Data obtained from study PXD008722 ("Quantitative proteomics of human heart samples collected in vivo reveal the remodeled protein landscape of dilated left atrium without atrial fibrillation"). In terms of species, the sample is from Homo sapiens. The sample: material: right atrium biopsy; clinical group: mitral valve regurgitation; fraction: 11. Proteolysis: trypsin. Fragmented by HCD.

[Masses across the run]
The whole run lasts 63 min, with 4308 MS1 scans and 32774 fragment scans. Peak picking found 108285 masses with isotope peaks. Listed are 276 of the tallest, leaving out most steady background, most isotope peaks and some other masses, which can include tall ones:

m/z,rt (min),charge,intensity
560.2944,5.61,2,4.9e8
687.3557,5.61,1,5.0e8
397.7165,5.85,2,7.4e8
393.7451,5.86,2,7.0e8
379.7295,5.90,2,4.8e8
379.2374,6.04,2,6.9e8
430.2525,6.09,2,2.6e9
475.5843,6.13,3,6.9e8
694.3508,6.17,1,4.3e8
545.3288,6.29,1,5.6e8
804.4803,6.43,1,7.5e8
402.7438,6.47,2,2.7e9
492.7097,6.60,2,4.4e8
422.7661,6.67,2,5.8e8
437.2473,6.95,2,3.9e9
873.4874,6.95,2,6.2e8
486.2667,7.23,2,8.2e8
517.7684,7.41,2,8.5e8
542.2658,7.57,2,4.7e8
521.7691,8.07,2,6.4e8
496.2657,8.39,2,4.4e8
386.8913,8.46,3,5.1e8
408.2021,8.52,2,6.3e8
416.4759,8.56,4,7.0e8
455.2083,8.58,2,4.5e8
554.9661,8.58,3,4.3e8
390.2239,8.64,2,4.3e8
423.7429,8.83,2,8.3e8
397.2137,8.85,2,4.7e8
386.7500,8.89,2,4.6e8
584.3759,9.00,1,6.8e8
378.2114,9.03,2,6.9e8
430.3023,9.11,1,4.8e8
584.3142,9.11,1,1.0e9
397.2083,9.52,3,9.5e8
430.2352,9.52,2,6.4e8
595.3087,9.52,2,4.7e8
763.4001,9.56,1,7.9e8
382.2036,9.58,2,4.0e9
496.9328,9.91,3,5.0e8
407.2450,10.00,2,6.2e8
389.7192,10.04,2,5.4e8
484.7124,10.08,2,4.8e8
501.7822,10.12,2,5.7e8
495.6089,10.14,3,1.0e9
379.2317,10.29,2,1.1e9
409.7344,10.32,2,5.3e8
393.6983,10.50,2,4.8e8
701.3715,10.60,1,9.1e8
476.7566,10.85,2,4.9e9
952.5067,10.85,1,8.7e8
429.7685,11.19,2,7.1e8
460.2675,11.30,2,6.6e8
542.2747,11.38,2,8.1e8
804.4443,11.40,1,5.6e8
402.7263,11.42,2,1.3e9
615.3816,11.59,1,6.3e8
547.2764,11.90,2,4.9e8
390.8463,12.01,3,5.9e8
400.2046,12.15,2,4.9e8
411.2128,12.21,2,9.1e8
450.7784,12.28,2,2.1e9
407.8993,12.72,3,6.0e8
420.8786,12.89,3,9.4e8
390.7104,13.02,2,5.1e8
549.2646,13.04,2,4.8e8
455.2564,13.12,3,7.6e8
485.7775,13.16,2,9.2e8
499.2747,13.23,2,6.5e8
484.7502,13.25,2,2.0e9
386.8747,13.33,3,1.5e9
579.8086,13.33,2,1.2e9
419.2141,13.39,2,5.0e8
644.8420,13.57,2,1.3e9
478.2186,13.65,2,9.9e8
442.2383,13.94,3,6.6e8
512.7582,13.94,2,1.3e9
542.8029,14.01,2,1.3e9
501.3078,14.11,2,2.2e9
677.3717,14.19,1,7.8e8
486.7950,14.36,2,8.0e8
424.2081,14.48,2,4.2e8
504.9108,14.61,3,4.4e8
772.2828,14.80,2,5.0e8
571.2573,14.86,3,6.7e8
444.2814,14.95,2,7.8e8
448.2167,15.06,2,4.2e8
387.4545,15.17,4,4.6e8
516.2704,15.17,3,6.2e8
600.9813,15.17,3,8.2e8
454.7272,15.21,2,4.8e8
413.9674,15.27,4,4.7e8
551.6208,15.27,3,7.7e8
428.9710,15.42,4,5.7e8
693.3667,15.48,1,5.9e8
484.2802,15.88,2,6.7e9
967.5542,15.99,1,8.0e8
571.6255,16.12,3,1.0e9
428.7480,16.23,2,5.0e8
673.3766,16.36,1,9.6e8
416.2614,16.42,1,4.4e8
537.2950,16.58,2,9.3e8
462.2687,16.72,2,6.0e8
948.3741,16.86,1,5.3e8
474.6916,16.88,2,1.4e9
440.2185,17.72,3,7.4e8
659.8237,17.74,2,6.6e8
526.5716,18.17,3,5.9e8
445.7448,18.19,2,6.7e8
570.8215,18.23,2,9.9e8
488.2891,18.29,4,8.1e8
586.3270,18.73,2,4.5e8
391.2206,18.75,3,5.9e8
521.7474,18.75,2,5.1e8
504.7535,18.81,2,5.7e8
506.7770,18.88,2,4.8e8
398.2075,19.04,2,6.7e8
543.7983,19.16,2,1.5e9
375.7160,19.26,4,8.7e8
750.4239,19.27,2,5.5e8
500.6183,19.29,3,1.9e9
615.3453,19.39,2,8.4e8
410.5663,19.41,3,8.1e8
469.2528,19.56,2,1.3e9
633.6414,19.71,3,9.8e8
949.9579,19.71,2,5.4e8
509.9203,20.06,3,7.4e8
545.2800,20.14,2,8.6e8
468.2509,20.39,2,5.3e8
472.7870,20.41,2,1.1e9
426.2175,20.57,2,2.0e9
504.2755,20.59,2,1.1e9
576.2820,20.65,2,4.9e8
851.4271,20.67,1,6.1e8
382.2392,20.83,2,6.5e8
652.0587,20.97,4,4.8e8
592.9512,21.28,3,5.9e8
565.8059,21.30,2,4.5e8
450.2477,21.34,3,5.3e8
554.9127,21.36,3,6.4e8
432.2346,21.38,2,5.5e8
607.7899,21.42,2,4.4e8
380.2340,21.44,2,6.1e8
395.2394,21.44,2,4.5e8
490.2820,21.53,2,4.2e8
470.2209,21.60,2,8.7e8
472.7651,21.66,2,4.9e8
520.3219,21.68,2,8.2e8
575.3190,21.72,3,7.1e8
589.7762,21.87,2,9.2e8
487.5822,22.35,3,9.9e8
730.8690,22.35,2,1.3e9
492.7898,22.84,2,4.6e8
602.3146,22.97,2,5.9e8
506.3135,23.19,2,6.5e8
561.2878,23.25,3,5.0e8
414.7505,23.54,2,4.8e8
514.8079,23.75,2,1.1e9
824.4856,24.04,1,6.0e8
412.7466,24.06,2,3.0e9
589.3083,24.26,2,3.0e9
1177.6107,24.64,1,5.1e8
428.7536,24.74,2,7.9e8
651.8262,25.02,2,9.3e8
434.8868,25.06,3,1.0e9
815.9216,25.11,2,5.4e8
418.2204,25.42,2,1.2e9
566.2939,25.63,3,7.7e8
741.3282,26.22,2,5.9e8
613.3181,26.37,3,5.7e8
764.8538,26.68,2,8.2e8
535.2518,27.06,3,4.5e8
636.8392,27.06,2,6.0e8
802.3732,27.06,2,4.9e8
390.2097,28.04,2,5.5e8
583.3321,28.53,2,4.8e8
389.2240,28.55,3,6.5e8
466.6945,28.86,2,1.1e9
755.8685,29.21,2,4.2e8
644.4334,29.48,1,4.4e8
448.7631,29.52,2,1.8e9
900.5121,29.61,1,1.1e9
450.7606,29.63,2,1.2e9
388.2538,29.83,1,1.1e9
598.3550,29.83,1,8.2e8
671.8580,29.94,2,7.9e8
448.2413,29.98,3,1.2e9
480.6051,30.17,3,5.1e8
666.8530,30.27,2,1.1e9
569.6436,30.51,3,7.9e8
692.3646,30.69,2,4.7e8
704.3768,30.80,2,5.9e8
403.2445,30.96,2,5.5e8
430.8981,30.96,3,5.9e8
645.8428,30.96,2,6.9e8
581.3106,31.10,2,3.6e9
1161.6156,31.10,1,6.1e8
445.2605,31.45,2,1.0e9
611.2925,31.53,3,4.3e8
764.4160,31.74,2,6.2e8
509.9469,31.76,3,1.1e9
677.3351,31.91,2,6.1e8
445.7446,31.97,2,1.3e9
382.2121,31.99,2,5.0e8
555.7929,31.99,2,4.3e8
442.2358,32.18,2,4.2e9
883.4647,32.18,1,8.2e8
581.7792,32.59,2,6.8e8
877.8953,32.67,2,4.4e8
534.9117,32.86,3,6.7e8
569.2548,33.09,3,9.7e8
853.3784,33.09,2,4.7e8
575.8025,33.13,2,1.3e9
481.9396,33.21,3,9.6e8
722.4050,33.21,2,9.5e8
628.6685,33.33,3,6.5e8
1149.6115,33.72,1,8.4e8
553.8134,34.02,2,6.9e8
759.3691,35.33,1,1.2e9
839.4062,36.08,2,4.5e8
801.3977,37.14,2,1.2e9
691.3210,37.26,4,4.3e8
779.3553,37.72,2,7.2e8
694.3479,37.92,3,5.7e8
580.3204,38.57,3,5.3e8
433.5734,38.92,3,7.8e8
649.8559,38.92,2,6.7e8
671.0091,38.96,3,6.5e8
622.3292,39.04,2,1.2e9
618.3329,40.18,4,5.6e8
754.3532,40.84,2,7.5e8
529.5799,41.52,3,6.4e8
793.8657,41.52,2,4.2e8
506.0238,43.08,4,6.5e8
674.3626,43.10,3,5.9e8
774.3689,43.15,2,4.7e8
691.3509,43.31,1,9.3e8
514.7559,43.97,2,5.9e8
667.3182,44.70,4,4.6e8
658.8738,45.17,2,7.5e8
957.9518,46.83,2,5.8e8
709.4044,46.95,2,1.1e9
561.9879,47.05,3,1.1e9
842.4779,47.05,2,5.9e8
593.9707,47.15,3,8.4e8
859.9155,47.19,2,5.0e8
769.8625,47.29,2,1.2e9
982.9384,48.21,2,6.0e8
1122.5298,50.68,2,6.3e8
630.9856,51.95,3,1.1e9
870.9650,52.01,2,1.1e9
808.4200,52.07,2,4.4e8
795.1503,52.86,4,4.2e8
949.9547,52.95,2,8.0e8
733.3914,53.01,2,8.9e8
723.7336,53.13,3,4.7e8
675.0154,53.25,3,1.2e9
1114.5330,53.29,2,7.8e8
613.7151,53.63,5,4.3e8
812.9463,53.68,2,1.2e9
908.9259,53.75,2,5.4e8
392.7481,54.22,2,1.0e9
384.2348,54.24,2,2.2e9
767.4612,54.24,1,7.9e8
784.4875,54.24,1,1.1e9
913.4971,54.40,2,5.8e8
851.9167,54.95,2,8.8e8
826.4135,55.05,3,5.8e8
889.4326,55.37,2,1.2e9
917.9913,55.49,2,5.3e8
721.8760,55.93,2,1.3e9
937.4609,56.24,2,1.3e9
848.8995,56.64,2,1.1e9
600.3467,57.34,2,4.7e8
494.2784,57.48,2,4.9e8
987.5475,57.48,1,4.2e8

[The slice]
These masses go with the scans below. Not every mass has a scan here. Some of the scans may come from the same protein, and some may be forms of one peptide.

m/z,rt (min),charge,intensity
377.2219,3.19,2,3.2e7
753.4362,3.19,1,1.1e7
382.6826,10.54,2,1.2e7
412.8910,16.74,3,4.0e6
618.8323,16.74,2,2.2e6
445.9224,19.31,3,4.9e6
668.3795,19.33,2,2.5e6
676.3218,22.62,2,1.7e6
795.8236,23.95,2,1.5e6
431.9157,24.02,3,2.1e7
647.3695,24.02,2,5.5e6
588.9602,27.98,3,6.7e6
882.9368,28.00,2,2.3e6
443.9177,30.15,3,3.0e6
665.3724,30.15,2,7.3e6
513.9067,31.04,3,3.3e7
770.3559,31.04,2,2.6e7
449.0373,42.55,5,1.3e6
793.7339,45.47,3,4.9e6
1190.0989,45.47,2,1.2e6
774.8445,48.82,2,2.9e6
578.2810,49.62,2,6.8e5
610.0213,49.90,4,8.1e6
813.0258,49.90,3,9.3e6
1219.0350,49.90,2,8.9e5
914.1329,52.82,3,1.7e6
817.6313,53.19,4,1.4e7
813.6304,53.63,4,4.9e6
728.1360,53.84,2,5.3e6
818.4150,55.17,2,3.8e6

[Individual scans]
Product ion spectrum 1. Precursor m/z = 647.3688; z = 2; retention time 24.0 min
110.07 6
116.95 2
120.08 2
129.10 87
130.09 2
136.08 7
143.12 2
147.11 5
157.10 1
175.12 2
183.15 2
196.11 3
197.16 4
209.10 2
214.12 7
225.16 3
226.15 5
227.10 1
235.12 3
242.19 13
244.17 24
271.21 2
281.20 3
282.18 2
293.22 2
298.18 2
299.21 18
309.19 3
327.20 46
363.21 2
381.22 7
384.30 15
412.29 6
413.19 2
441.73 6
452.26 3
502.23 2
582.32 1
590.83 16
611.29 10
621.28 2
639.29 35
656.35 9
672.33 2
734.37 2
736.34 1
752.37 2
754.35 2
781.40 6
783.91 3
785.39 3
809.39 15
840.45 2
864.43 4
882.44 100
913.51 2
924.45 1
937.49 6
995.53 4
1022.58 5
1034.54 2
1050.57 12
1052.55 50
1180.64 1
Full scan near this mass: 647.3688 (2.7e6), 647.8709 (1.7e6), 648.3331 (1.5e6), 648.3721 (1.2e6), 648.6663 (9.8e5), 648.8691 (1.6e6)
Candidate peptides: {"IKGLPEGFAHPK": "99%"}
Ion assignments: 882.44 [y8], 129.10 [y1-H2O], 1052.55 [y10], 639.29 [int(PEGFAH)], 244.17 [y2], 299.21 [b3], 590.83 [y11^2], 384.30 [a4], 242.19 [b2], 1050.57 [b10], 656.35 [y6], 381.22 [y3], 441.73 [y8^2], 412.29 [b4], 110.07 [immonium H], 226.15 [y2-H2O], 1022.58 [a10], 147.11 [y1], 864.43 [y8-H2O], 995.53 [y9], 785.39 [y7], 452.26 [y4], 281.20 [b3-H2O], 225.16 [b2-NH3], 235.12 [int(HP)], 502.23 [int(PEGFA)], 209.10 [int(AH)], 913.51 [b9], 413.19 [int(GFAH)], 1034.54 [y10-H2O], 282.18 [b3-NH3], 363.21 [y3-H2O], 271.21 [a3], 130.09 [y1-NH3], 120.08 [immonium F], 1180.64 [y11], 227.10 [int(PE)], 582.32 [y11-NH3^2]

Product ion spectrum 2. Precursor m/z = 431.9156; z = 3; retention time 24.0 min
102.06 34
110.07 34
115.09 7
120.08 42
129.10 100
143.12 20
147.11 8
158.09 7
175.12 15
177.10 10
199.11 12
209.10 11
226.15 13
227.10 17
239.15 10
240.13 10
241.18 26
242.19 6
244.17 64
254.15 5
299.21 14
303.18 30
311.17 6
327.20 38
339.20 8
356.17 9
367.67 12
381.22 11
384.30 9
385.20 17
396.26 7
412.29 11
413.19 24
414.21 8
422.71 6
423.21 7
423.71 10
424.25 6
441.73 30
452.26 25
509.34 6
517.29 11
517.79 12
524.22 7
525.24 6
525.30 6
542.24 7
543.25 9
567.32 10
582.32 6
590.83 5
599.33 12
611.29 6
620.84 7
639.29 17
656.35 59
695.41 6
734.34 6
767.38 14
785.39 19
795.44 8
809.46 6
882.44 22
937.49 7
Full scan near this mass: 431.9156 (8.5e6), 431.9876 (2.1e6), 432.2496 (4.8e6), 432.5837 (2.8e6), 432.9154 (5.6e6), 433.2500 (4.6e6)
The same neutral mass as scan 1, at another charge and at about the same time. Shared peaks include scan 1's y2, y3, y4, y6, y7, y8, y8^2 and y11^2.
Candidate peptides: {"IKGLPEGFAHPK": "99%"}
Ion assignments: 129.10 [y1-H2O], 244.17 [y2], 656.35 [y6], 120.08 [immonium F], 110.07 [immonium H], 102.06 [immonium E], 441.73 [y8^2], 452.26 [y4], 413.19 [int(GFAH)], 882.44 [y8], 785.39 [y7], 639.29 [int(PEGFAH)], 299.21 [b3], 767.38 [y7-H2O], 226.15 [y2-H2O], 599.33 [y5], 412.29 [b4], 381.22 [y3], 356.17 [int(FAH)], 384.30 [a4], 147.11 [y1], 339.20 [b7-H2O^2], 396.26 [int(KGLP)], 695.41 [b7], 509.34 [b5], 242.19 [b2], 590.83 [y11^2]

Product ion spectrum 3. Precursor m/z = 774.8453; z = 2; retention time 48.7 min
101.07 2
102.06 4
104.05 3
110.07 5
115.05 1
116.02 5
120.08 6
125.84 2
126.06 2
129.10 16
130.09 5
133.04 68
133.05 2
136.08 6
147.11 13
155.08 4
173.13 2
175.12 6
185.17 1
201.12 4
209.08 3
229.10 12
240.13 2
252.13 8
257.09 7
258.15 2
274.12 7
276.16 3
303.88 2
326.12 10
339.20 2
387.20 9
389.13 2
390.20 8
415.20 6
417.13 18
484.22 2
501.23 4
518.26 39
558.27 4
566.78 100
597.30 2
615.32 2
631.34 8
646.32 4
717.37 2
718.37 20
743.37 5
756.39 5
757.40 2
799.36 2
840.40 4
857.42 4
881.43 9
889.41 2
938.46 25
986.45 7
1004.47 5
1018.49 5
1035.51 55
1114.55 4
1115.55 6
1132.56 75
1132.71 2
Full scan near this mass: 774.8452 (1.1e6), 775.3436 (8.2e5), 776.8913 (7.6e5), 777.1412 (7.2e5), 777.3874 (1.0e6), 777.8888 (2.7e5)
Candidate peptides: {"C[Pyro-carbamidomethyl]IC[Carbamidomethyl]PPGYSLQNEK": "75%", "anything else": "25%"}
Ion assignments: 566.78 [y10^2], 1132.56 [y10], 133.04 [immonium C(cam)], 1035.51 [y9], 518.26 [y4], 938.46 [y8], 718.37 [y6], 417.13 [b3], 129.10 [y1-H2O], 147.11 [y1], 229.10 [a2], 881.43 [y7], 390.20 [y3], 252.13 [int(PPG)], 631.34 [y5], 257.09 [b2], 274.12 [int(IC[Carbamidomethyl])], 415.20 [int(PPGY)], 136.08 [immonium Y], 130.09 [y1-NH3], 116.02 [a1], 1018.49 [y9-NH3], 558.27 [y10-NH3^2], 102.06 [immonium E], 201.12 [int(SL)], 501.23 [y4-NH3], 155.08 [int(PG)], 646.32 [int(PGYSLQ)], 1114.55 [y10-H2O], 276.16 [y2], 615.32 [int(PPGYSL)], 258.15 [y2-H2O], 101.07 [immonium Q], 389.13 [a3], 173.13 [int(SL-CO)]

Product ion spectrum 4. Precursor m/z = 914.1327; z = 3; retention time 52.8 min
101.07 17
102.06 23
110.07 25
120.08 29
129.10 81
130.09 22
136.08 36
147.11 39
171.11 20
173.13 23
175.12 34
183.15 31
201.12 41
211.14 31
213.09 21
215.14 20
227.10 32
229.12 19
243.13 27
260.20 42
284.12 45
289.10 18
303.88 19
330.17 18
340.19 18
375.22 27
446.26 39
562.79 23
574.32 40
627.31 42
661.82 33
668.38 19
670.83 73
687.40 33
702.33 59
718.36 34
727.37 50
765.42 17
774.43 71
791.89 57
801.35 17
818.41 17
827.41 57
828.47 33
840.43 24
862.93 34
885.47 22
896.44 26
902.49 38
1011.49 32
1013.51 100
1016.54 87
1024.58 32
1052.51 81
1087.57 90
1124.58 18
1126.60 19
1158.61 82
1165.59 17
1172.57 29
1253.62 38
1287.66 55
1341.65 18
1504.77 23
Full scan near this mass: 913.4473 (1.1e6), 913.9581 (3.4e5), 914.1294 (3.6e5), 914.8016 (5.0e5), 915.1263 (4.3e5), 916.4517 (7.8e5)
Candidate peptides: {"KKHELEMDLESLEAANQSLQADLK": "99%"}
Ion assignments: 1087.57 [y10], 1016.54 [y9], 1158.61 [y11], 129.10 [b2^2], 670.83 [b11^2], 774.43 [y7], 791.89 [b13^2], 827.41 [b14^2], 1287.66 [y12], 727.37 [b12^2], 260.20 [y2], 627.31 [b10^2], 201.12 [int(SL)], 574.32 [y5], 446.26 [y4], 147.11 [y1], 1253.62 [b10], 902.49 [y8], 718.36 [b12-H2O^2], 862.93 [b15^2], 687.40 [y6], 661.82 [b11-H2O^2], 1011.49 [b8], 375.22 [y3], 243.13 [int(EL)], 110.07 [immonium H], 173.13 [int(SL-CO)], 562.79 [b9^2], 102.06 [immonium E], 130.09 [y1-NH3], 885.47 [y8-NH3], 215.14 [int(EL-CO)], 229.12 [int(DL)], 330.17 [int(LES)], 1124.58 [b9], 101.07 [immonium Q], 765.42 [b6], 818.41 [b14-H2O^2]

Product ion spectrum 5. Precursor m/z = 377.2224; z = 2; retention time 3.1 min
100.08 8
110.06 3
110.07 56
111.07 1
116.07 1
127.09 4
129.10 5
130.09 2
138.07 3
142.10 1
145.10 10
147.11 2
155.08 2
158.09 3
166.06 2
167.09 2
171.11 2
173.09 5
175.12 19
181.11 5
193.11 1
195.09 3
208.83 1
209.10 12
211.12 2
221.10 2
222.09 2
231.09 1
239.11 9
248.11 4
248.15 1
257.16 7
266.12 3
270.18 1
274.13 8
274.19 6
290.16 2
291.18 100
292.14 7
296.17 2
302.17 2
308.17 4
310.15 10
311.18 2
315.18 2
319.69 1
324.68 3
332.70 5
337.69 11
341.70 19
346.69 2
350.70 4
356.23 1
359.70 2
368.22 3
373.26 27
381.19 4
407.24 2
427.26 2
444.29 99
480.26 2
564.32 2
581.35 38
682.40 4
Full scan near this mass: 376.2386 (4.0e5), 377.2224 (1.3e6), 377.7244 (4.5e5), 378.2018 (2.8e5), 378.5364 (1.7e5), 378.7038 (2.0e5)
Candidate peptides: {"ATHAVVR": "99%"}
Ion assignments: 291.18 [y5^2], 444.29 [y4], 110.07 [immonium H], 581.35 [y5], 373.26 [y3], 175.12 [y1], 341.70 [y6^2], 209.10 [int(HA)], 145.10 [a2], 310.15 [b3], 239.11 [int(TH)], 257.16 [y2-NH3], 292.14 [b3-H2O], 274.19 [y2], 173.09 [b2], 332.70 [y6-H2O^2], 181.11 [int(HA-CO)], 381.19 [b4], 308.17 [int(HAV)], 682.40 [y6], 368.22 [precursor-H2O^2], 158.09 [y1-NH3], 407.24 [int(HAVV)], 564.32 [y5-NH3], 221.10 [int(TH-H2O)], 171.11 [int(AV)], 480.26 [b5], 427.26 [y4-NH3], 155.08 [b2-H2O], 211.12 [int(TH-CO)], 356.23 [y3-NH3], 270.18 [int(AVV)]

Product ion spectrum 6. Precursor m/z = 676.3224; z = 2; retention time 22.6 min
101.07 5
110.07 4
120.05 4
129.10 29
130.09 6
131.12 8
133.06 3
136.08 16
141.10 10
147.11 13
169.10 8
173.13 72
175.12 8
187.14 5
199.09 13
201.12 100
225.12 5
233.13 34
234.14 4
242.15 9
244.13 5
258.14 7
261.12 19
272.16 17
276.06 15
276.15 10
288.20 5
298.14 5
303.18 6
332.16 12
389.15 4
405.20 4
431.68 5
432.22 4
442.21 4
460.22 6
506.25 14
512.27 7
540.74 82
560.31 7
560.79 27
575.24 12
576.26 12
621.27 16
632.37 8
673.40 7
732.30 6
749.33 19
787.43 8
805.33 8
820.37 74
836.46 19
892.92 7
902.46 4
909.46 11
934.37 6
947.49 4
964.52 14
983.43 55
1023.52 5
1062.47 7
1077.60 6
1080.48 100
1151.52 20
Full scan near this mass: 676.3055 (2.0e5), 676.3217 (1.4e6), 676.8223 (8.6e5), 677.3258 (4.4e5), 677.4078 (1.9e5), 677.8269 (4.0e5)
Candidate peptides: {"SLAPYAQDTQ[Deamidated]EK": "99%"}
Ion assignments: 1080.48 [y9], 201.12 [b2], 540.74 [y9^2], 820.37 [y7], 173.13 [a2], 983.43 [y8], 233.13 [int(PY-CO)], 129.10 [y1-H2O], 1151.52 [y10], 261.12 [int(PY)], 749.33 [y6], 272.16 [b3], 621.27 [y5], 136.08 [immonium Y], 506.25 [y4], 147.11 [y1], 332.16 [int(APY)], 575.24 [int(PYAQD)], 576.26 [y10^2], 276.15 [y2], 141.10 [int(AP-CO)], 169.10 [int(AP)], 258.14 [y2-H2O], 1062.47 [y9-H2O], 460.22 [int(PYAQ)], 732.30 [y6-NH3], 130.09 [y1-NH3], 101.07 [immonium Q], 405.20 [y3]

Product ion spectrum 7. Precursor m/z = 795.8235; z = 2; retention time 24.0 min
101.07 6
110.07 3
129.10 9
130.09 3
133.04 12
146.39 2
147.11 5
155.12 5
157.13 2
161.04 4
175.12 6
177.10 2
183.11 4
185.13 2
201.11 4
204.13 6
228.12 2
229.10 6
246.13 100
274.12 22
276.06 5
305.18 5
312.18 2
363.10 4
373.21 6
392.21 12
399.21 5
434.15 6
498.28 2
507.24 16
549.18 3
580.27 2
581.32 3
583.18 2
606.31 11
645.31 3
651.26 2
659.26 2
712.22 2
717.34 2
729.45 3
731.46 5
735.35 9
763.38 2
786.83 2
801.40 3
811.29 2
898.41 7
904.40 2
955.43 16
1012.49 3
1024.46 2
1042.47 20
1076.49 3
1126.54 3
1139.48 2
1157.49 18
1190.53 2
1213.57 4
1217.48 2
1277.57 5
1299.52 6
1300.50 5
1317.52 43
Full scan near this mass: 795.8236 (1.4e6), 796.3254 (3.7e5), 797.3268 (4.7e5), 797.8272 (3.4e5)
Candidate peptides: {"C[Carbamidomethyl]IC[Carbamidomethyl]N[Deamidated]SGYEVDSTGK": "99%"}
Ion assignments: 246.13 [a2], 1317.52 [y12], 274.12 [b2], 1042.47 [y10], 1157.49 [y11], 955.43 [y9], 507.24 [y5], 133.04 [a1], 392.21 [y4], 606.31 [y6], 735.35 [y7], 129.10 [y1-H2O], 898.41 [y8], 434.15 [b3], 204.13 [y2], 1299.52 [y12-H2O], 1300.50 [y12-NH3], 305.18 [y3], 147.11 [y1], 276.06 [int(C[Carbamidomethyl]N[Deamidated])], 363.10 [int(C[Carbamidomethyl]N[Deamidated]S)], 130.09 [y1-NH3], 549.18 [b4], 1139.48 [y11-H2O], 717.34 [y7-H2O], 1024.46 [y10-H2O], 659.26 [y12^2]

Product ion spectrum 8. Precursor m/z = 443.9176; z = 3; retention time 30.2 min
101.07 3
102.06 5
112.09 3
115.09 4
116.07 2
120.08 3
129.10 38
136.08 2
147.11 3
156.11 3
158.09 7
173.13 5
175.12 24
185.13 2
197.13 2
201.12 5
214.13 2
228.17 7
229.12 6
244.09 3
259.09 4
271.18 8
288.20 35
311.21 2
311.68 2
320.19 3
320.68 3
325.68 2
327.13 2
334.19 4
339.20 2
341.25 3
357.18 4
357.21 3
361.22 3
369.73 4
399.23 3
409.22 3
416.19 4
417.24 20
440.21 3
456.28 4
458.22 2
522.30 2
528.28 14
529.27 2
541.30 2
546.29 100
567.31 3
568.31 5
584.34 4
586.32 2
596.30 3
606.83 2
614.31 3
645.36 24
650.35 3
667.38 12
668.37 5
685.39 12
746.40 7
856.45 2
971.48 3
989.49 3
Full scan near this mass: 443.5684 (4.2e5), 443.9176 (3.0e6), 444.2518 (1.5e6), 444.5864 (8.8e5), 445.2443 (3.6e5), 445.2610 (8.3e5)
Candidate peptides: {"VKIDQTVEELR": "95%"}
Ion assignments: 546.29 [y4], 288.20 [y2], 645.36 [y5], 175.12 [y1], 417.24 [y3], 528.28 [y4-H2O], 667.38 [b6-H2O], 685.39 [b6], 271.18 [y2-NH3], 228.17 [b2], 746.40 [y6], 158.09 [y1-NH3], 229.12 [int(ID)], 173.13 [int(TV-CO)], 201.12 [int(TV)], 102.06 [immonium E], 334.19 [b6-H2O^2], 584.34 [b5], 456.28 [b4], 357.18 [int(IDQ)], 259.09 [int(EE)], 112.09 [immonium R-NH3], 971.48 [y8-H2O], 357.21 [int(KID)], 101.07 [immonium Q], 989.49 [y8], 399.23 [y3-H2O], 341.25 [b3], 244.09 [int(DQ)], 567.31 [b5-NH3], 458.22 [int(IDQT)], 606.83 [y10-H2O^2], 529.27 [y4-NH3], 856.45 [y7-H2O]

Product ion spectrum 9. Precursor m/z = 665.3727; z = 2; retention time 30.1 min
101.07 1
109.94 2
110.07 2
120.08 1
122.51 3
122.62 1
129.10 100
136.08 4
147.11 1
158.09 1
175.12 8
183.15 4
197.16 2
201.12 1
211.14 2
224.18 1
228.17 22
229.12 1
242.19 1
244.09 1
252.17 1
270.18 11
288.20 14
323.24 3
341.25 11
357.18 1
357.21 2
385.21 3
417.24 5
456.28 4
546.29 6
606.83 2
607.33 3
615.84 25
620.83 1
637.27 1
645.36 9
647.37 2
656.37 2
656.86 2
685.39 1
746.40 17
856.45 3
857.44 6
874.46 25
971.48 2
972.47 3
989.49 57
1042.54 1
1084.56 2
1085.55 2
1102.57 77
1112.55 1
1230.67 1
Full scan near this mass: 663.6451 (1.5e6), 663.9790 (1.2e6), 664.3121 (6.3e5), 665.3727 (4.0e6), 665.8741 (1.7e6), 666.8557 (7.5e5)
The same neutral mass as scan 8, in a different charge state and at about the same time. Recurring here: scan 8's b6, y1, y2, y3, y4, y5, y6 and y8.
Candidate peptides: {"VKIDQTVEELR": "99%"}
Ion assignments: 1102.57 [y9], 989.49 [y8], 874.46 [y7], 615.84 [y10^2], 228.17 [b2], 746.40 [y6], 288.20 [y2], 341.25 [b3], 645.36 [y5], 175.12 [y1], 546.29 [y4], 857.44 [y7-NH3], 417.24 [y3], 456.28 [b4], 323.24 [b3-H2O], 856.45 [y7-H2O], 607.33 [y10-NH3^2], 972.47 [y8-NH3], 357.21 [int(KID)], 971.48 [y8-H2O], 1084.56 [y9-H2O], 1085.55 [y9-NH3], 211.14 [b2-NH3], 656.37 [precursor-H2O^2], 656.86 [precursor-NH3^2], 606.83 [y10-H2O^2], 1230.67 [y10], 1042.54 [b9], 685.39 [b6], 101.07 [immonium Q], 158.09 [y1-NH3], 242.19 [int(KI)], 357.18 [int(IDQ)], 201.12 [int(TV)], 244.09 [int(DQ)], 229.12 [int(ID)]

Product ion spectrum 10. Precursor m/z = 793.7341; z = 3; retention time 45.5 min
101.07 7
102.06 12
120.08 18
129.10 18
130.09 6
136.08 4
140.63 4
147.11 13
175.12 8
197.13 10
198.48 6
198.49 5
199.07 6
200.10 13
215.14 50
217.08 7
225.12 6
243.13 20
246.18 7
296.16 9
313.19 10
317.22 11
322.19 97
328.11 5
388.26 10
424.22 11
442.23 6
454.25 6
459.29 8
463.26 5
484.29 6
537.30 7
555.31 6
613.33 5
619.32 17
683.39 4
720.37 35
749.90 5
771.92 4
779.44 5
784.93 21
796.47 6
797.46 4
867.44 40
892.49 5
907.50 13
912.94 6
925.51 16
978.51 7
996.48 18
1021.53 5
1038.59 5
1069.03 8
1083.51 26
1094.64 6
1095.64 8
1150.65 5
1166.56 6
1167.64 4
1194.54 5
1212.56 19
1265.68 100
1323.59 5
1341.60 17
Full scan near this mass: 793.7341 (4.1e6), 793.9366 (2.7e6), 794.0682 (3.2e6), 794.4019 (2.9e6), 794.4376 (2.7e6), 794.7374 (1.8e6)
Candidate peptides: {"EIAQLKNQLEESEFTC[Carbamidomethyl]AAAVK": "99%"}
Ion assignments: 215.14 [a2], 867.44 [y8], 720.37 [y7], 1083.51 [y10], 243.13 [b2], 1212.56 [y11], 120.08 [immonium F], 996.48 [y9], 129.10 [y1-H2O], 619.32 [y6], 1341.60 [y12], 925.51 [b8], 200.10 [int(AQ)], 907.50 [b8-H2O], 147.11 [y1], 102.06 [a1], 424.22 [b4-H2O], 317.22 [y3], 388.26 [y4], 313.19 [int(IAQ)], 296.16 [b3-H2O], 459.29 [y5], 1069.03 [y19^2], 217.08 [int(ES)], 246.18 [y2], 537.30 [b5-H2O], 101.07 [immonium Q], 130.09 [y1-NH3], 454.25 [b8-H2O^2], 555.31 [b5], 912.94 [y16^2], 199.07 [int(ES-H2O)], 442.23 [b4], 484.29 [int(QLKN)], 225.12 [b2-H2O], 463.26 [b8^2], 1038.59 [b9], 1194.54 [y11-H2O], 779.44 [b7-H2O], 1323.59 [y12-H2O], 797.46 [b7], 1167.64 [b10]

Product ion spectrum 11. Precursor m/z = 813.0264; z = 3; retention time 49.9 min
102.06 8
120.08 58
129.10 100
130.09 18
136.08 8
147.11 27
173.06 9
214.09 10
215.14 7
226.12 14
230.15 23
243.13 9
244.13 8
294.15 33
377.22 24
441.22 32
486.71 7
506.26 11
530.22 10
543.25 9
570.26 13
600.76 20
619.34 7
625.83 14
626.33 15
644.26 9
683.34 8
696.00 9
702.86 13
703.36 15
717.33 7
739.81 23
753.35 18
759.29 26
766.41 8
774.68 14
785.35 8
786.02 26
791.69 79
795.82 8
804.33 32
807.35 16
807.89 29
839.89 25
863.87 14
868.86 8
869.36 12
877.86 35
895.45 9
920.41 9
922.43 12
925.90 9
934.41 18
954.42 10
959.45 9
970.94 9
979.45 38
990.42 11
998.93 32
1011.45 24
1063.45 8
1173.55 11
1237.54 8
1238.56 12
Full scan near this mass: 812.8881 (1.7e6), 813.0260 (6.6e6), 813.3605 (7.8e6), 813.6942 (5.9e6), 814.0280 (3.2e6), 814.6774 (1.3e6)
Candidate peptides: {"DGDKNNDGRIDYDEFLEFM[Oxidation]K": "99%"}
Ion assignments: 129.10 [y1-H2O], 791.69 [precursor-CH4SO^3], 120.08 [immonium F], 979.45 [y16-CH4SO^2], 877.86 [b15^2], 294.15 [y2], 998.93 [b17^2], 804.33 [b14^2], 441.22 [y3], 807.89 [y13-CH4SO^2], 147.11 [y1], 759.29 [b7], 839.89 [y13^2], 1011.45 [y16^2], 377.22 [y3-CH4SO], 739.81 [b13^2], 230.15 [y2-CH4SO], 600.76 [b11^2], 934.41 [b16^2], 130.09 [y1-NH3], 807.35 [precursor-NH3^3], 774.68 [y19^3], 570.26 [y4], 922.43 [y15-CH4SO^2], 869.36 [b15-NH3^2], 990.42 [b17-NH3^2], 1173.55 [y9-CH4SO], 506.26 [y4-CH4SO], 954.42 [y15^2], 530.22 [b5], 243.13 [int(LE)], 895.45 [y7-CH4SO], 644.26 [b6], 173.06 [b2], 925.90 [b16-NH3^2], 543.25 [b10^2], 959.45 [y7], 136.08 [immonium Y], 868.86 [b15-H2O^2], 683.34 [y5], 1237.54 [y9], 766.41 [y6-CH4SO], 795.82 [b14-NH3^2], 102.06 [immonium E], 244.13 [int(DK)], 717.33 [y17^3], 215.14 [int(LE-CO)], 486.71 [b9^2], 619.34 [y5-CH4SO]

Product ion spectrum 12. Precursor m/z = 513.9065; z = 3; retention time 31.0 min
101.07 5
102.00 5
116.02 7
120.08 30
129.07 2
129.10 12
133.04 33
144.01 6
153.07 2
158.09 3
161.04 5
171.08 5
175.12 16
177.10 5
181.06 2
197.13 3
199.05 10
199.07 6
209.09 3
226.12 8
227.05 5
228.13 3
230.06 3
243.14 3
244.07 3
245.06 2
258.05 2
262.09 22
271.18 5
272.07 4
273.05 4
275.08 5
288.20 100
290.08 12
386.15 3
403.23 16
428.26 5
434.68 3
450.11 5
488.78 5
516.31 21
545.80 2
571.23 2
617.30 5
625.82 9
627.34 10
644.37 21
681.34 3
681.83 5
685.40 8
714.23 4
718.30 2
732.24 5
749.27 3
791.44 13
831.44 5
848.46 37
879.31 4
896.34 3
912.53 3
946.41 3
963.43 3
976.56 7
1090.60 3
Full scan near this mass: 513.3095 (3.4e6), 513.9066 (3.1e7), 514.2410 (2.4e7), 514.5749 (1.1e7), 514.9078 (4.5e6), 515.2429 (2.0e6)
Candidate peptides: {"C[Carbamidomethyl]EC[Carbamidomethyl]NKGFQLDLR": "99%"}
Ion assignments: 288.20 [y2], 848.46 [y7], 133.04 [a1], 120.08 [immonium F], 262.09 [a2], 516.31 [y4], 644.37 [y5], 403.23 [y3], 175.12 [y1], 791.44 [y6], 290.08 [b2], 627.34 [y5-NH3], 625.82 [y10^2], 976.56 [y8], 732.24 [b6-NH3], 271.18 [y2-NH3], 617.30 [y10-NH3^2], 275.08 [int(C[Carbamidomethyl]N)], 831.44 [y7-NH3], 450.11 [b3], 101.07 [immonium Q], 681.83 [y11-NH3^2], 488.78 [y8^2], 272.07 [b2-H2O], 879.31 [b7-NH3], 749.27 [b6], 681.34 [y11-H2O^2], 243.14 [int(NK)], 896.34 [b7], 158.09 [y1-NH3], 1090.60 [y9], 545.80 [y9^2]

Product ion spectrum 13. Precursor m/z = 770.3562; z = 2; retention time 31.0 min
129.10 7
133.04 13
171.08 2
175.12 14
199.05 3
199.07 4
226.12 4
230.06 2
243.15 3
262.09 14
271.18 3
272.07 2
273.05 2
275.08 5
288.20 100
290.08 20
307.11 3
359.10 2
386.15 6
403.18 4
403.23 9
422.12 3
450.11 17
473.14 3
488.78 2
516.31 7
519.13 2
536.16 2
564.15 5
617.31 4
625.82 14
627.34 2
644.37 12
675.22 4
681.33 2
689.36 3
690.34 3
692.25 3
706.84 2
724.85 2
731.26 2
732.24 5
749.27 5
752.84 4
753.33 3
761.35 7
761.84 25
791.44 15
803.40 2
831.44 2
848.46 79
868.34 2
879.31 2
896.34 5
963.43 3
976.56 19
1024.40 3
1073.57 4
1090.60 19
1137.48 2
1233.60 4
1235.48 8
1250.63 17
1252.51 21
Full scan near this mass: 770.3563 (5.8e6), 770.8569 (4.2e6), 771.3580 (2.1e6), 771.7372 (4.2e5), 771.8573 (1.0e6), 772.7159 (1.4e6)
Same neutral mass as scan 12, in a different charge state and at about the same time. The peaks in common include scan 12's y4, y5, y6, y7, y8, y8^2, y9 and y10^2.
Candidate peptides: {"C[Carbamidomethyl]EC[Carbamidomethyl]NKGFQLDLR": "99%"}
Ion assignments: 288.20 [y2], 848.46 [y7], 761.84 [precursor-NH3^2], 1252.51 [b10], 290.08 [b2], 976.56 [y8], 1090.60 [y9], 450.11 [b3], 1250.63 [y10], 791.44 [y6], 262.09 [a2], 175.12 [y1], 625.82 [y10^2], 133.04 [a1], 644.37 [y5], 403.23 [y3], 1235.48 [b10-NH3], 516.31 [y4], 761.35 [precursor-H2O^2], 275.08 [int(C[Carbamidomethyl]N)], 732.24 [b6-NH3], 896.34 [b7], 564.15 [b4], 749.27 [b6], 1233.60 [y10-NH3], 675.22 [b5-NH3], 403.18 [int(C[Carbamidomethyl]NK)], 617.31 [y10-NH3^2], 1073.57 [y9-NH3], 271.18 [y2-NH3], 690.34 [y11^2], 692.25 [b5], 422.12 [a3], 243.15 [int(NK)], 1024.40 [b8], 681.33 [y11-H2O^2], 272.07 [b2-H2O], 879.31 [b7-NH3], 488.78 [y8^2], 731.26 [b6-H2O], 868.34 [a7], 831.44 [y7-NH3], 1137.48 [b9], 627.34 [y5-NH3], 536.16 [a4]

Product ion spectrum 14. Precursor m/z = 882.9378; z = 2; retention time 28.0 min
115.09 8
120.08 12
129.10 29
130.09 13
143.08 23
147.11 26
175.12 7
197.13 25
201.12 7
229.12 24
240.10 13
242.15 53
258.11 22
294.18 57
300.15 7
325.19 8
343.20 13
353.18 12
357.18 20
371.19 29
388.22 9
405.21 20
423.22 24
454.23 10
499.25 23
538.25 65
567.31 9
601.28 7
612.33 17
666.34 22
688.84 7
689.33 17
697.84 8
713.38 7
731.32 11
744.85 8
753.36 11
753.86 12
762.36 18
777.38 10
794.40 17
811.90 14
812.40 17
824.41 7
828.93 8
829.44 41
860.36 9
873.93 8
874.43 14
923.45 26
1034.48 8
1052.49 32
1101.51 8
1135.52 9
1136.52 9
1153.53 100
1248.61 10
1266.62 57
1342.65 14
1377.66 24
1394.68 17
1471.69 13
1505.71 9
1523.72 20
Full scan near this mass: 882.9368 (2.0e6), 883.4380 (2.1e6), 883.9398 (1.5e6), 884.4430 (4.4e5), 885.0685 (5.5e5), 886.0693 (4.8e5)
Candidate peptides: {"AAVEQLTEEQKN[Deamidated]EFK": "99%"}
Ion assignments: 1153.53 [y9], 538.25 [y4], 1266.62 [y10], 294.18 [y2], 242.15 [b3], 1052.49 [y8], 371.19 [b4], 129.10 [y1-H2O], 147.11 [y1], 923.45 [y7], 423.22 [y3], 229.12 [int(VE)], 1377.66 [y11-NH3], 499.25 [b5], 143.08 [b2], 258.11 [int(EQ)], 666.34 [y5], 1523.72 [y12], 357.18 [int(VEQ)], 405.21 [y3-H2O], 762.36 [y12^2], 794.40 [y6], 1394.68 [y11], 689.33 [y11-NH3^2], 812.40 [y13^2 M+1], 612.33 [b6], 874.43 [precursor-NH3^2], 1342.65 [b12], 811.90 [y13^2], 240.10 [int(EQ-H2O)], 130.09 [y1-NH3], 343.20 [a4], 1471.69 [b13], 353.18 [b4-H2O], 753.86 [y12-H2O^2 M+1], 120.08 [immonium F], 753.36 [y12-H2O^2], 777.38 [y6-NH3], 1248.61 [y10-H2O], 1136.52 [y9-H2O M+1], 1505.71 [y12-H2O], 1135.52 [y9-H2O], 697.84 [y11^2], 115.09 [a2], 873.93 [precursor-H2O^2], 1034.48 [y8-H2O], 688.84 [y11-H2O^2], 201.12 [int(VE-CO)], 824.41 [b8-H2O], 713.38 [b7], 300.15 [int(AVE)]

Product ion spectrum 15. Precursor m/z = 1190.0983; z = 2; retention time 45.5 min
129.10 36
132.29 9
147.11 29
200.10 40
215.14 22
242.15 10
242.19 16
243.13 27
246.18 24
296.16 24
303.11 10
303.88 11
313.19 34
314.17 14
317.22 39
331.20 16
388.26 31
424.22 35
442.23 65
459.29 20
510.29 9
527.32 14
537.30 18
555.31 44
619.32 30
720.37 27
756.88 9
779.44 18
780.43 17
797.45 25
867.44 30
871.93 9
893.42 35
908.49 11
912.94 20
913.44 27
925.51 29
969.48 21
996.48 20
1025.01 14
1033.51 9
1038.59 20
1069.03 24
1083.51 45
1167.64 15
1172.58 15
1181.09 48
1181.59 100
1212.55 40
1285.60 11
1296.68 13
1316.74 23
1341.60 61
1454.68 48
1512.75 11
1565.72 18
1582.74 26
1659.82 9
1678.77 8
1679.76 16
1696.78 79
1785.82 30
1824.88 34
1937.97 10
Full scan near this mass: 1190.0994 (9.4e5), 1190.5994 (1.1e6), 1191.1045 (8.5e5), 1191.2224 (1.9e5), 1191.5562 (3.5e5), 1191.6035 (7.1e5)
The same neutral mass as scan 10, at another charge and at about the same time. Shared peaks include scan 10's y7, y8, y9, y10, y11, y12, y16^2 and y19^2.
Candidate peptides: {"EIAQLKNQLEESEFTC[Carbamidomethyl]AAAVK": "99%"}
Ion assignments: 1181.59 [precursor-NH3^2], 1696.78 [y15], 442.23 [b4], 1341.60 [y12], 1181.09 [precursor-H2O^2], 1454.68 [y13], 1083.51 [y10], 555.31 [b5], 200.10 [int(AQ)], 1212.55 [y11], 317.22 [y3], 129.10 [y1-H2O], 424.22 [b4-H2O], 313.19 [int(IAQ)], 1824.88 [y16], 388.26 [y4], 619.32 [y6], 867.44 [y8], 925.51 [b8], 147.11 [y1], 720.37 [y7], 243.13 [b2], 913.44 [y16^2 M+1], 1582.74 [y14], 797.45 [b7], 1069.03 [y19^2], 246.18 [y2], 296.16 [b3-H2O], 215.14 [a2], 969.48 [y17^2], 912.94 [y16^2], 459.29 [y5], 1038.59 [b9], 996.48 [y9], 779.44 [b7-H2O], 537.30 [b5-H2O], 1565.72 [y14-NH3], 780.43 [b7-NH3], 242.19 [int(LK)], 1679.76 [y15-NH3], 1167.64 [b10], 314.17 [b3], 527.32 [a5], 1025.01 [y18-NH3^2], 1296.68 [b11], 908.49 [b8-NH3], 1512.75 [b13], 1937.97 [y17], 303.11 [int(C[Carbamidomethyl]AA)], 242.15 [int(QL)], 1659.82 [b14], 756.88 [b13^2], 871.93 [b15-H2O^2], 1033.51 [y18^2], 1678.77 [y15-H2O]

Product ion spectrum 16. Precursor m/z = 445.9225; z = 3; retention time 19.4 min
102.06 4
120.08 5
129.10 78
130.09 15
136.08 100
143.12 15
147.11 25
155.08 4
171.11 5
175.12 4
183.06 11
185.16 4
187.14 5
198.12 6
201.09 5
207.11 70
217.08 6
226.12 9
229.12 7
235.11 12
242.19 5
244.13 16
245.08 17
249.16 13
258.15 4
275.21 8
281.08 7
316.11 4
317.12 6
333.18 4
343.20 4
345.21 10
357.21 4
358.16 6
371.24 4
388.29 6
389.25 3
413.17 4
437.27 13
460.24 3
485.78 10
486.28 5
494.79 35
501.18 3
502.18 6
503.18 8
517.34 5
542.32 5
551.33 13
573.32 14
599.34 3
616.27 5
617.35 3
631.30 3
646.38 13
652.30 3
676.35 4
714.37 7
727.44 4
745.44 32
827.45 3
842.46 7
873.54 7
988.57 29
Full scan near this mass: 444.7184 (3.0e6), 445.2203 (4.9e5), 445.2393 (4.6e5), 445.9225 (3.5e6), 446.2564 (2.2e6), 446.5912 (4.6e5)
Candidate peptides: {"AYIN[Deamidated]KVEELKK": "99%"}
Ion assignments: 136.08 [immonium Y], 129.10 [y1-H2O], 207.11 [a2], 494.79 [y8^2], 745.44 [y6], 988.57 [y8], 147.11 [y1], 244.13 [int(N[Deamidated]K)], 130.09 [y1-NH3], 551.33 [y9^2], 437.27 [y7^2], 646.38 [y5], 235.11 [b2], 485.78 [y8-H2O^2], 275.21 [y2], 229.12 [int(IN[Deamidated])], 873.54 [y7], 388.29 [y3], 358.16 [int(VEE)], 486.28 [y8-NH3^2], 517.34 [y4], 242.19 [int(LK)], 542.32 [y9-H2O^2], 727.44 [y6-H2O], 357.21 [int(IN[Deamidated]K)], 343.20 [int(N[Deamidated]KV)], 102.06 [immonium E]

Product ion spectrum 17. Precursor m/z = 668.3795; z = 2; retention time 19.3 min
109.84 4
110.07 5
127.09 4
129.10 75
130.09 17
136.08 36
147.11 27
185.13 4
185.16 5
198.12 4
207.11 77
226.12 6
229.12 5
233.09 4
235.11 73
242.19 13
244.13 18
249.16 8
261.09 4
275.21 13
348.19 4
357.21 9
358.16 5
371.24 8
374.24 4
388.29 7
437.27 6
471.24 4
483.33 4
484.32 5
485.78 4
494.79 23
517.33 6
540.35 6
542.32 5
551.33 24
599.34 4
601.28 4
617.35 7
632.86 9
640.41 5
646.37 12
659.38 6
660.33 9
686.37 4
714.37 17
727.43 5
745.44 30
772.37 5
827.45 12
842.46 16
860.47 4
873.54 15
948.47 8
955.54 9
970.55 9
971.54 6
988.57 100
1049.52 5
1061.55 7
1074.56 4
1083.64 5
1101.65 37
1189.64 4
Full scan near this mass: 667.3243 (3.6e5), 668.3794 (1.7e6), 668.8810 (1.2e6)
Same neutral mass as scan 16, at another charge and at about the same time. Shared peaks include that scan's y4, y5, y6, y7, y7^2, y8, y8^2 and y9^2.
Candidate peptides: {"AYIN[Deamidated]KVEELKK": "99%"}
Ion assignments: 988.57 [y8], 207.11 [a2], 129.10 [y1-H2O], 235.11 [b2], 1101.65 [y9], 136.08 [immonium Y], 745.44 [y6], 147.11 [y1], 551.33 [y9^2], 494.79 [y8^2], 244.13 [int(N[Deamidated]K)], 130.09 [y1-NH3], 873.54 [y7], 275.21 [y2], 242.19 [int(LK)], 646.37 [y5], 632.86 [y10^2], 970.55 [y8-H2O], 357.21 [int(IN[Deamidated]K)], 948.47 [b8], 388.29 [y3], 1061.55 [b9], 517.33 [y4], 437.27 [y7^2], 971.54 [y8-NH3], 659.38 [precursor-H2O^2], 542.32 [y9-H2O^2], 727.43 [y6-H2O], 1083.64 [y9-H2O], 358.16 [int(VEE)], 229.12 [int(IN[Deamidated])], 471.24 [int(VEEL)], 485.78 [y8-H2O^2], 348.19 [b3], 1189.64 [b10]

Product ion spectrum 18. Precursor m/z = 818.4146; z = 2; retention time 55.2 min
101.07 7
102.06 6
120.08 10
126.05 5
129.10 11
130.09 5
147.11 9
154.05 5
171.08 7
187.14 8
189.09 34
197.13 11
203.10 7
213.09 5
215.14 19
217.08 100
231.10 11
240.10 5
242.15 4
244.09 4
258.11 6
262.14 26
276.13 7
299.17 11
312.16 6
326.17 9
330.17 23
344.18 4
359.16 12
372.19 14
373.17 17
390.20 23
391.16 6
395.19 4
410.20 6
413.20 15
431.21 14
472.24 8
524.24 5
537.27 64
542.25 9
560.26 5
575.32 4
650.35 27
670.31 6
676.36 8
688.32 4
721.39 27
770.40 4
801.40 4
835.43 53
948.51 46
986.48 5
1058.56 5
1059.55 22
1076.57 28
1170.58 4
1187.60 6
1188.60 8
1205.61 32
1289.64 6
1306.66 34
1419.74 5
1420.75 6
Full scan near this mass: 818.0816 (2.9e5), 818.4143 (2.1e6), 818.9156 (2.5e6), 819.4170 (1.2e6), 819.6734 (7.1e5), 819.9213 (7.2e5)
Candidate peptides: {"SELTQ[Deamidated]QLNALFQDK": "99%"}
Ion assignments: 217.08 [b2], 537.27 [y4], 835.43 [y7], 948.51 [y8], 189.09 [a2], 1306.66 [y11], 1205.61 [y10], 1076.57 [y9], 650.35 [y5], 721.39 [y6], 262.14 [y2], 330.17 [b3], 390.20 [y3], 1059.55 [y9-NH3], 215.14 [int(LT)], 373.17 [y3-NH3], 413.20 [b4-H2O], 431.21 [b4], 372.19 [y3-H2O], 359.16 [int(TQ[Deamidated]Q)], 197.13 [int(LT-H2O)], 129.10 [y1-H2O], 231.10 [int(TQ[Deamidated])], 299.17 [int(LNA)], 120.08 [immonium F], 147.11 [y1], 326.17 [int(ELT-H2O)], 542.25 [b5-H2O], 1188.60 [y10-NH3], 187.14 [int(LT-CO)], 472.24 [int(LTQ[Deamidated]Q)], 276.13 [int(FQ)], 101.07 [immonium Q], 203.10 [int(TQ[Deamidated]-CO)], 1289.64 [y11-NH3], 258.11 [int(Q[Deamidated]Q)], 1187.60 [y10-H2O], 391.16 [int(FQD)], 1420.75 [y12 M+1], 102.06 [immonium E], 670.31 [b6-H2O], 312.16 [b3-H2O], 1419.74 [y12], 130.09 [y1-NH3], 1058.56 [y9-H2O], 560.26 [b5], 986.48 [b9], 213.09 [int(TQ[Deamidated]-H2O)], 344.18 [int(ELT)], 801.40 [b7], 688.32 [b6], 244.09 [int(QD)], 242.15 [int(QL)]

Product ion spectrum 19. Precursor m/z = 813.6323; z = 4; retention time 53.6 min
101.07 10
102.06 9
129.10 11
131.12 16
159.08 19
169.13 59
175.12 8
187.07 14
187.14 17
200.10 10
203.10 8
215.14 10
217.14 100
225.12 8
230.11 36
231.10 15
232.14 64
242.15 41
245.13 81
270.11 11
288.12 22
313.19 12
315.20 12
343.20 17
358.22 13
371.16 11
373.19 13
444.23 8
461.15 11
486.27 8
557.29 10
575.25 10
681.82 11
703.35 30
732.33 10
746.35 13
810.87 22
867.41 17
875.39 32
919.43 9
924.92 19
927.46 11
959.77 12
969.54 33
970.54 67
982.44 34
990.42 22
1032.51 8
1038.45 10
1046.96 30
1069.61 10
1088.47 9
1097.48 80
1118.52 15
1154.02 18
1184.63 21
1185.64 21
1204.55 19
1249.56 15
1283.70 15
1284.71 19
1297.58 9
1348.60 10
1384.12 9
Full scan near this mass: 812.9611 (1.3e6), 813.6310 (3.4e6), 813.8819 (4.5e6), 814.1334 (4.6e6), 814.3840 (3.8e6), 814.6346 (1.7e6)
Candidate peptides: {"IMLQATGETITEDDIEELMKDGDKNNDGR": "99%"}
Ion assignments: 217.14 [a2], 245.13 [b2], 1097.48 [y19^2], 232.14 [y2], 242.15 [int(LQ)], 230.11 [int(ATG)], 982.44 [y17^2], 875.39 [y8], 703.35 [y6], 1046.96 [y18^2], 288.12 [int(TGE)], 810.87 [y14^2], 990.42 [y9], 924.92 [y16^2], 159.08 [int(TG)], 1204.55 [y21^2], 1154.02 [y20^2], 187.14 [int(TI-CO)], 867.41 [y15^2], 1118.52 [y10], 231.10 [int(ET)], 1249.56 [y11], 187.07 [int(GE)], 746.35 [y13^2], 358.22 [b3], 373.19 [int(MLQ)], 313.19 [int(LQA)], 270.11 [int(TGE-H2O)], 681.82 [y12^2], 461.15 [int(TEDD)], 927.46 [b9-H2O], 1038.45 [y18-NH3^2], 101.07 [immonium Q], 575.25 [y5], 200.10 [int(QA)], 215.14 [int(TI)], 1088.47 [y19-H2O^2], 1297.58 [y23^2], 102.06 [immonium E], 175.12 [y1], 203.10 [int(ET-CO)], 486.27 [b4], 444.23 [int(MLQA)]

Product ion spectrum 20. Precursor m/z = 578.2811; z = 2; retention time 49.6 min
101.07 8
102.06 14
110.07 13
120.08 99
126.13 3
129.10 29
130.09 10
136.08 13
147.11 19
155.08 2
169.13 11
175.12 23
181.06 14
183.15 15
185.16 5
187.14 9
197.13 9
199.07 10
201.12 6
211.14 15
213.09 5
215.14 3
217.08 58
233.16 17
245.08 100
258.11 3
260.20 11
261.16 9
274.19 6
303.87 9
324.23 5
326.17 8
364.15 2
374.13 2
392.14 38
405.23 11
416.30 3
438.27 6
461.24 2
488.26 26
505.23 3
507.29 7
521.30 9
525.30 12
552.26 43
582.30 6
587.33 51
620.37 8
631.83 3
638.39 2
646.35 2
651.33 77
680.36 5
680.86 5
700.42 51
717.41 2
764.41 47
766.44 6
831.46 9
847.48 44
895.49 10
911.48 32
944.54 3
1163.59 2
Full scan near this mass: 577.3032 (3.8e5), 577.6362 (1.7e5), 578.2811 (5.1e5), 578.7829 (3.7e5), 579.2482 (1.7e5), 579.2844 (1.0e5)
Candidate peptides: {"DEFLVM[Oxidation]MVR": "95%"}
Ion assignments: 245.08 [b2], 120.08 [immonium F], 651.33 [y5], 217.08 [a2], 587.33 [y5-CH4SO], 700.42 [y6-CH4SO], 764.41 [y6], 847.48 [y7-CH4SO], 552.26 [y4], 392.14 [b3], 911.48 [y7], 488.26 [y4-CH4SO], 175.12 [y1], 233.16 [int(FL-CO)], 102.06 [immonium E], 405.23 [y3], 261.16 [int(FL)], 326.17 [y5^2], 274.19 [y2], 505.23 [b4], 374.13 [b3-H2O], 364.15 [a3]

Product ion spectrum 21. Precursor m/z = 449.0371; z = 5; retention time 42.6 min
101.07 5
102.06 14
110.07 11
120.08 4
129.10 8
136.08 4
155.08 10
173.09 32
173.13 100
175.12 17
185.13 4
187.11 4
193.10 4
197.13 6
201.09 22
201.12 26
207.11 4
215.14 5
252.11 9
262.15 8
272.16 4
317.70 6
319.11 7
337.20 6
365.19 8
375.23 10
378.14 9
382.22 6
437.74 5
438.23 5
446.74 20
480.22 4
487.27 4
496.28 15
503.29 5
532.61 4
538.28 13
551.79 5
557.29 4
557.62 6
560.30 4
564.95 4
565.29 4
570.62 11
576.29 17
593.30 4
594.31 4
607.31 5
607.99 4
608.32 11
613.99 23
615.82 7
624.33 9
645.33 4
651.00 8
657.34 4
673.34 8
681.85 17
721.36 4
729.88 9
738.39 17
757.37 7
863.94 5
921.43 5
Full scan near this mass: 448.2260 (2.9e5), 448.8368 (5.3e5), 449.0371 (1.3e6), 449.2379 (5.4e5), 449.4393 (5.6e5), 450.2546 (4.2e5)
Candidate peptides: {"SLAELGGHLDQQVEEFRRR with an M+1 precursor": "99%"}
Ion assignments: 173.13 [a2], 173.09 [int(AE-CO)], 201.12 [b2], 613.99 [y15^3], 201.09 [int(AE)], 446.74 [y6^2], 738.39 [y11^2], 681.85 [y10^2], 175.12 [y1], 576.29 [y14^3], 496.28 [y7^2], 102.06 [immonium E], 538.28 [y12^3], 110.07 [immonium H], 729.88 [y11-NH3^2], 624.33 [y9^2], 252.11 [int(GGH)], 365.19 [int(LGGH)], 673.34 [y10-NH3^2], 615.82 [y9-NH3^2], 557.62 [y13^3 M+1], 317.70 [y4^2], 382.22 [y5^2], 551.79 [y8-NH3^2], 863.94 [y14^2], 437.74 [y6-H2O^2], 438.23 [y6-NH3^2], 101.07 [immonium Q], 272.16 [b3], 120.08 [immonium F], 487.27 [y7-H2O^2], 557.29 [y13^3], 185.13 [int(LA)], 560.30 [y8^2]

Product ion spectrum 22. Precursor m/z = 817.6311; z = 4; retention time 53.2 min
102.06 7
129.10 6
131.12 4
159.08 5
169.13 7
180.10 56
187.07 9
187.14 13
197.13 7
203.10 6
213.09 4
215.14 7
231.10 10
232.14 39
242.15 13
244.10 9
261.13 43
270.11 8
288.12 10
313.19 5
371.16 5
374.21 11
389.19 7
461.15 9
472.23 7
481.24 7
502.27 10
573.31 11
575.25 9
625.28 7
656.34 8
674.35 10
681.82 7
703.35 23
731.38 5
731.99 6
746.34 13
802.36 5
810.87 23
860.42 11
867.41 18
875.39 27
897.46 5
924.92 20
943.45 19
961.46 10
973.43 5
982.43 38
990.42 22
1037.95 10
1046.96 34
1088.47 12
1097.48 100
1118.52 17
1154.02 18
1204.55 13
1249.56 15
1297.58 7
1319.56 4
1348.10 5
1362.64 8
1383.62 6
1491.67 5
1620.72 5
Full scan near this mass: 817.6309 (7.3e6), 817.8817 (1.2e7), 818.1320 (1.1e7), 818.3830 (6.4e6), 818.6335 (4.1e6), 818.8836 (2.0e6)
Against scan 19, the neutral mass is about 16.00 Da heavier. Recurring here: scan 19's y15^2, y16^2, y17^2, y18^2, y19^2, y20^2, y21^2 and y23^2. Moved by the same mass: that scan's b2 to 261.13, b3 to 374.21, b4 to 502.27.
Candidate peptides: {"IM[Oxidation]LQATGETITEDDIEELMKDGDKNNDGR": "99%"}
Ion assignments: 1097.48 [y19^2], 261.13 [b2], 232.14 [y2], 982.43 [y17^2], 1046.96 [y18^2], 875.39 [y8], 810.87 [y14^2], 703.35 [y6], 990.42 [y9], 924.92 [y16^2], 943.45 [b9-H2O], 867.41 [y15^2], 1154.02 [y20^2], 1118.52 [y10], 1249.56 [y11], 746.34 [y13^2], 187.14 [int(TI-CO)], 1204.55 [y21^2], 242.15 [int(LQ)], 1088.47 [y19-H2O^2], 374.21 [b3], 573.31 [b5], 860.42 [b8], 288.12 [int(TGE)], 961.46 [b9], 1037.95 [y18-H2O^2], 502.27 [b4], 231.10 [int(ET)], 674.35 [b6], 187.07 [int(GE)], 575.25 [y5], 461.15 [int(TEDD)], 270.11 [int(TGE-H2O)], 1362.64 [y12], 656.34 [b6-H2O], 215.14 [int(TI)], 102.06 [immonium E], 389.19 [int(M[Oxidation]LQ)], 197.13 [b2-CH4SO], 625.28 [y11^2], 681.82 [y12^2], 1297.58 [y23^2], 203.10 [int(ET-CO)], 1383.62 [y25^2], 731.99 [y19^3], 1348.10 [y24^2], 1620.72 [y14], 313.19 [int(LQA)], 973.43 [y17-H2O^2], 802.36 [y14-NH3^2], 897.46 [b9-CH4SO], 731.38 [b7], 159.08 [int(TG)], 213.09 [int(ET-H2O)]

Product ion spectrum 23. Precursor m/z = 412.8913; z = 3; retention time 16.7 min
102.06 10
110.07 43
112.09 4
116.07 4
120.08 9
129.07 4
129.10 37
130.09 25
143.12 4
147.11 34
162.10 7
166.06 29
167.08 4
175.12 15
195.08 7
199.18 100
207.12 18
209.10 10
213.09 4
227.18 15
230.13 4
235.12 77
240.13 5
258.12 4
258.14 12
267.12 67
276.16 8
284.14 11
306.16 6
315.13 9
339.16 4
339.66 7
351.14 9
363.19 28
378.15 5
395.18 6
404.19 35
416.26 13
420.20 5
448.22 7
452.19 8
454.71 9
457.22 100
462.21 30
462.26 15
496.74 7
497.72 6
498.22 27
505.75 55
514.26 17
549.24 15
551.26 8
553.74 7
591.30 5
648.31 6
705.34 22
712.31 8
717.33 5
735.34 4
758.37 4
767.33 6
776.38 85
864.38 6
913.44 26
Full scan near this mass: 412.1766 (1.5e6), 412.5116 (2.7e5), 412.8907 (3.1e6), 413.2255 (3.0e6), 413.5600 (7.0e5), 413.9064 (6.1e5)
Candidate peptides: {"LLPHANEVSQ[Deamidated]K": "99%"}
Ion assignments: 457.22 [y8^2], 199.18 [a2], 776.38 [y7], 235.12 [int(PH)], 505.75 [y9^2], 110.07 [immonium H], 129.10 [y1-H2O], 147.11 [y1], 363.19 [y3], 913.44 [y8], 130.09 [y1-NH3], 705.34 [y6], 207.12 [int(PH-CO)], 549.24 [int(PHANE)], 227.18 [b2], 462.26 [y4], 258.14 [y2-H2O], 102.06 [immonium E], 209.10 [int(HA)], 315.13 [int(ANE)], 452.19 [int(HANE)], 276.16 [y2], 496.74 [y9-H2O^2], 448.22 [y8-H2O^2], 648.31 [int(PHANEV)], 306.16 [int(PHA)], 591.30 [y5], 420.20 [int(PHAN)], 758.37 [y7-H2O]

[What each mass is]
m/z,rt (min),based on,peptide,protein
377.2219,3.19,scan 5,ATHAVVR,DDAH1
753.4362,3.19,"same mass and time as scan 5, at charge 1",ATHAVVR,DDAH1
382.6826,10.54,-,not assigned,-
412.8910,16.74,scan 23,LLPHANEVSQ[Deamidated]K,APOA4
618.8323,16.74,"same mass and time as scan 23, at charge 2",LLPHANEVSQ[Deamidated]K,APOA4
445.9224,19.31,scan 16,AYIN[Deamidated]KVEELKK,DBI
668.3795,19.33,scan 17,AYIN[Deamidated]KVEELKK,DBI
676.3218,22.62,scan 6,SLAPYAQDTQ[Deamidated]EK,APOA4
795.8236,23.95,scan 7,C[Carbamidomethyl]IC[Carbamidomethyl]N[Deamidated]SGYEVDSTGK,FBN1
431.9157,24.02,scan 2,IKGLPEGFAHPK,SQOR
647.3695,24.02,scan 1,IKGLPEGFAHPK,SQOR
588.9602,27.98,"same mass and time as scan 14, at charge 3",AAVEQLTEEQKN[Deamidated]EFK,TNNC1
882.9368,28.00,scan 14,AAVEQLTEEQKN[Deamidated]EFK,TNNC1
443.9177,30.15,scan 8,VKIDQTVEELR,APOA4
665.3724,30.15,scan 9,VKIDQTVEELR,APOA4
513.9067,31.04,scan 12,C[Carbamidomethyl]EC[Carbamidomethyl]NKGFQLDLR,FBN1
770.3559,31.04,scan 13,C[Carbamidomethyl]EC[Carbamidomethyl]NKGFQLDLR,FBN1
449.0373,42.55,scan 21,SLAELGGHLDQQVEEFRRR with an M+1 precursor,APOA4
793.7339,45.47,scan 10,EIAQLKNQLEESEFTC[Carbamidomethyl]AAAVK,MYO18A
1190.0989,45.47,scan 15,EIAQLKNQLEESEFTC[Carbamidomethyl]AAAVK,MYO18A
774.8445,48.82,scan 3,C[Pyro-carbamidomethyl]IC[Carbamidomethyl]PPGYSLQNEK (uncertain),"FBN1, if the peptide is right"
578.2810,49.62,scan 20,DEFLVM[Oxidation]MVR,TNNC1
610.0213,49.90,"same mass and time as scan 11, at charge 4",DGDKNNDGRIDYDEFLEFM[Oxidation]K,TNNC1
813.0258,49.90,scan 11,DGDKNNDGRIDYDEFLEFM[Oxidation]K,TNNC1
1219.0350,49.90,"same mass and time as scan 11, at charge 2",DGDKNNDGRIDYDEFLEFM[Oxidation]K,TNNC1
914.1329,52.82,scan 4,KKHELEMDLESLEAANQSLQADLK,MYO18A
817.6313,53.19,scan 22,IM[Oxidation]LQATGETITEDDIEELMKDGDKNNDGR,TNNC1
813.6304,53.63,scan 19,IMLQATGETITEDDIEELMKDGDKNNDGR,TNNC1
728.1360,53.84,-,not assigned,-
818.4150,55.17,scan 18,SELTQ[Deamidated]QLNALFQDK,APOA4

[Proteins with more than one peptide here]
- Scans 4, 10 and 15: 2 peptides of Unconventional myosin-XVIIIa (MYO18A, Q92614). These scans cover residues 1684-1704 and 1900-1923 of its 2054 residues.
- Scans 6, 8, 9, 18, 21 and 23: 5 peptides of Apolipoprotein A-IV (APOA4, P06727). These scans cover residues 52-65, 113-123, 210-220, 222-233 and 288-306 of its 396 residues.
- Scans 7, 12 and 13: 2 peptides of Fibrillin-1 (FBN1, P35555). These scans cover residues 474-485 and 748-761 of its 2871 residues. Scan 3 may belong here too.
- Scans 11, 14, 19, 20 and 22: 4 peptides of Troponin C, slow skeletal and cardiac muscles (TNNC1, P63316). These scans cover residues 7-21, 75-83 and 119-158 of its 161 residues.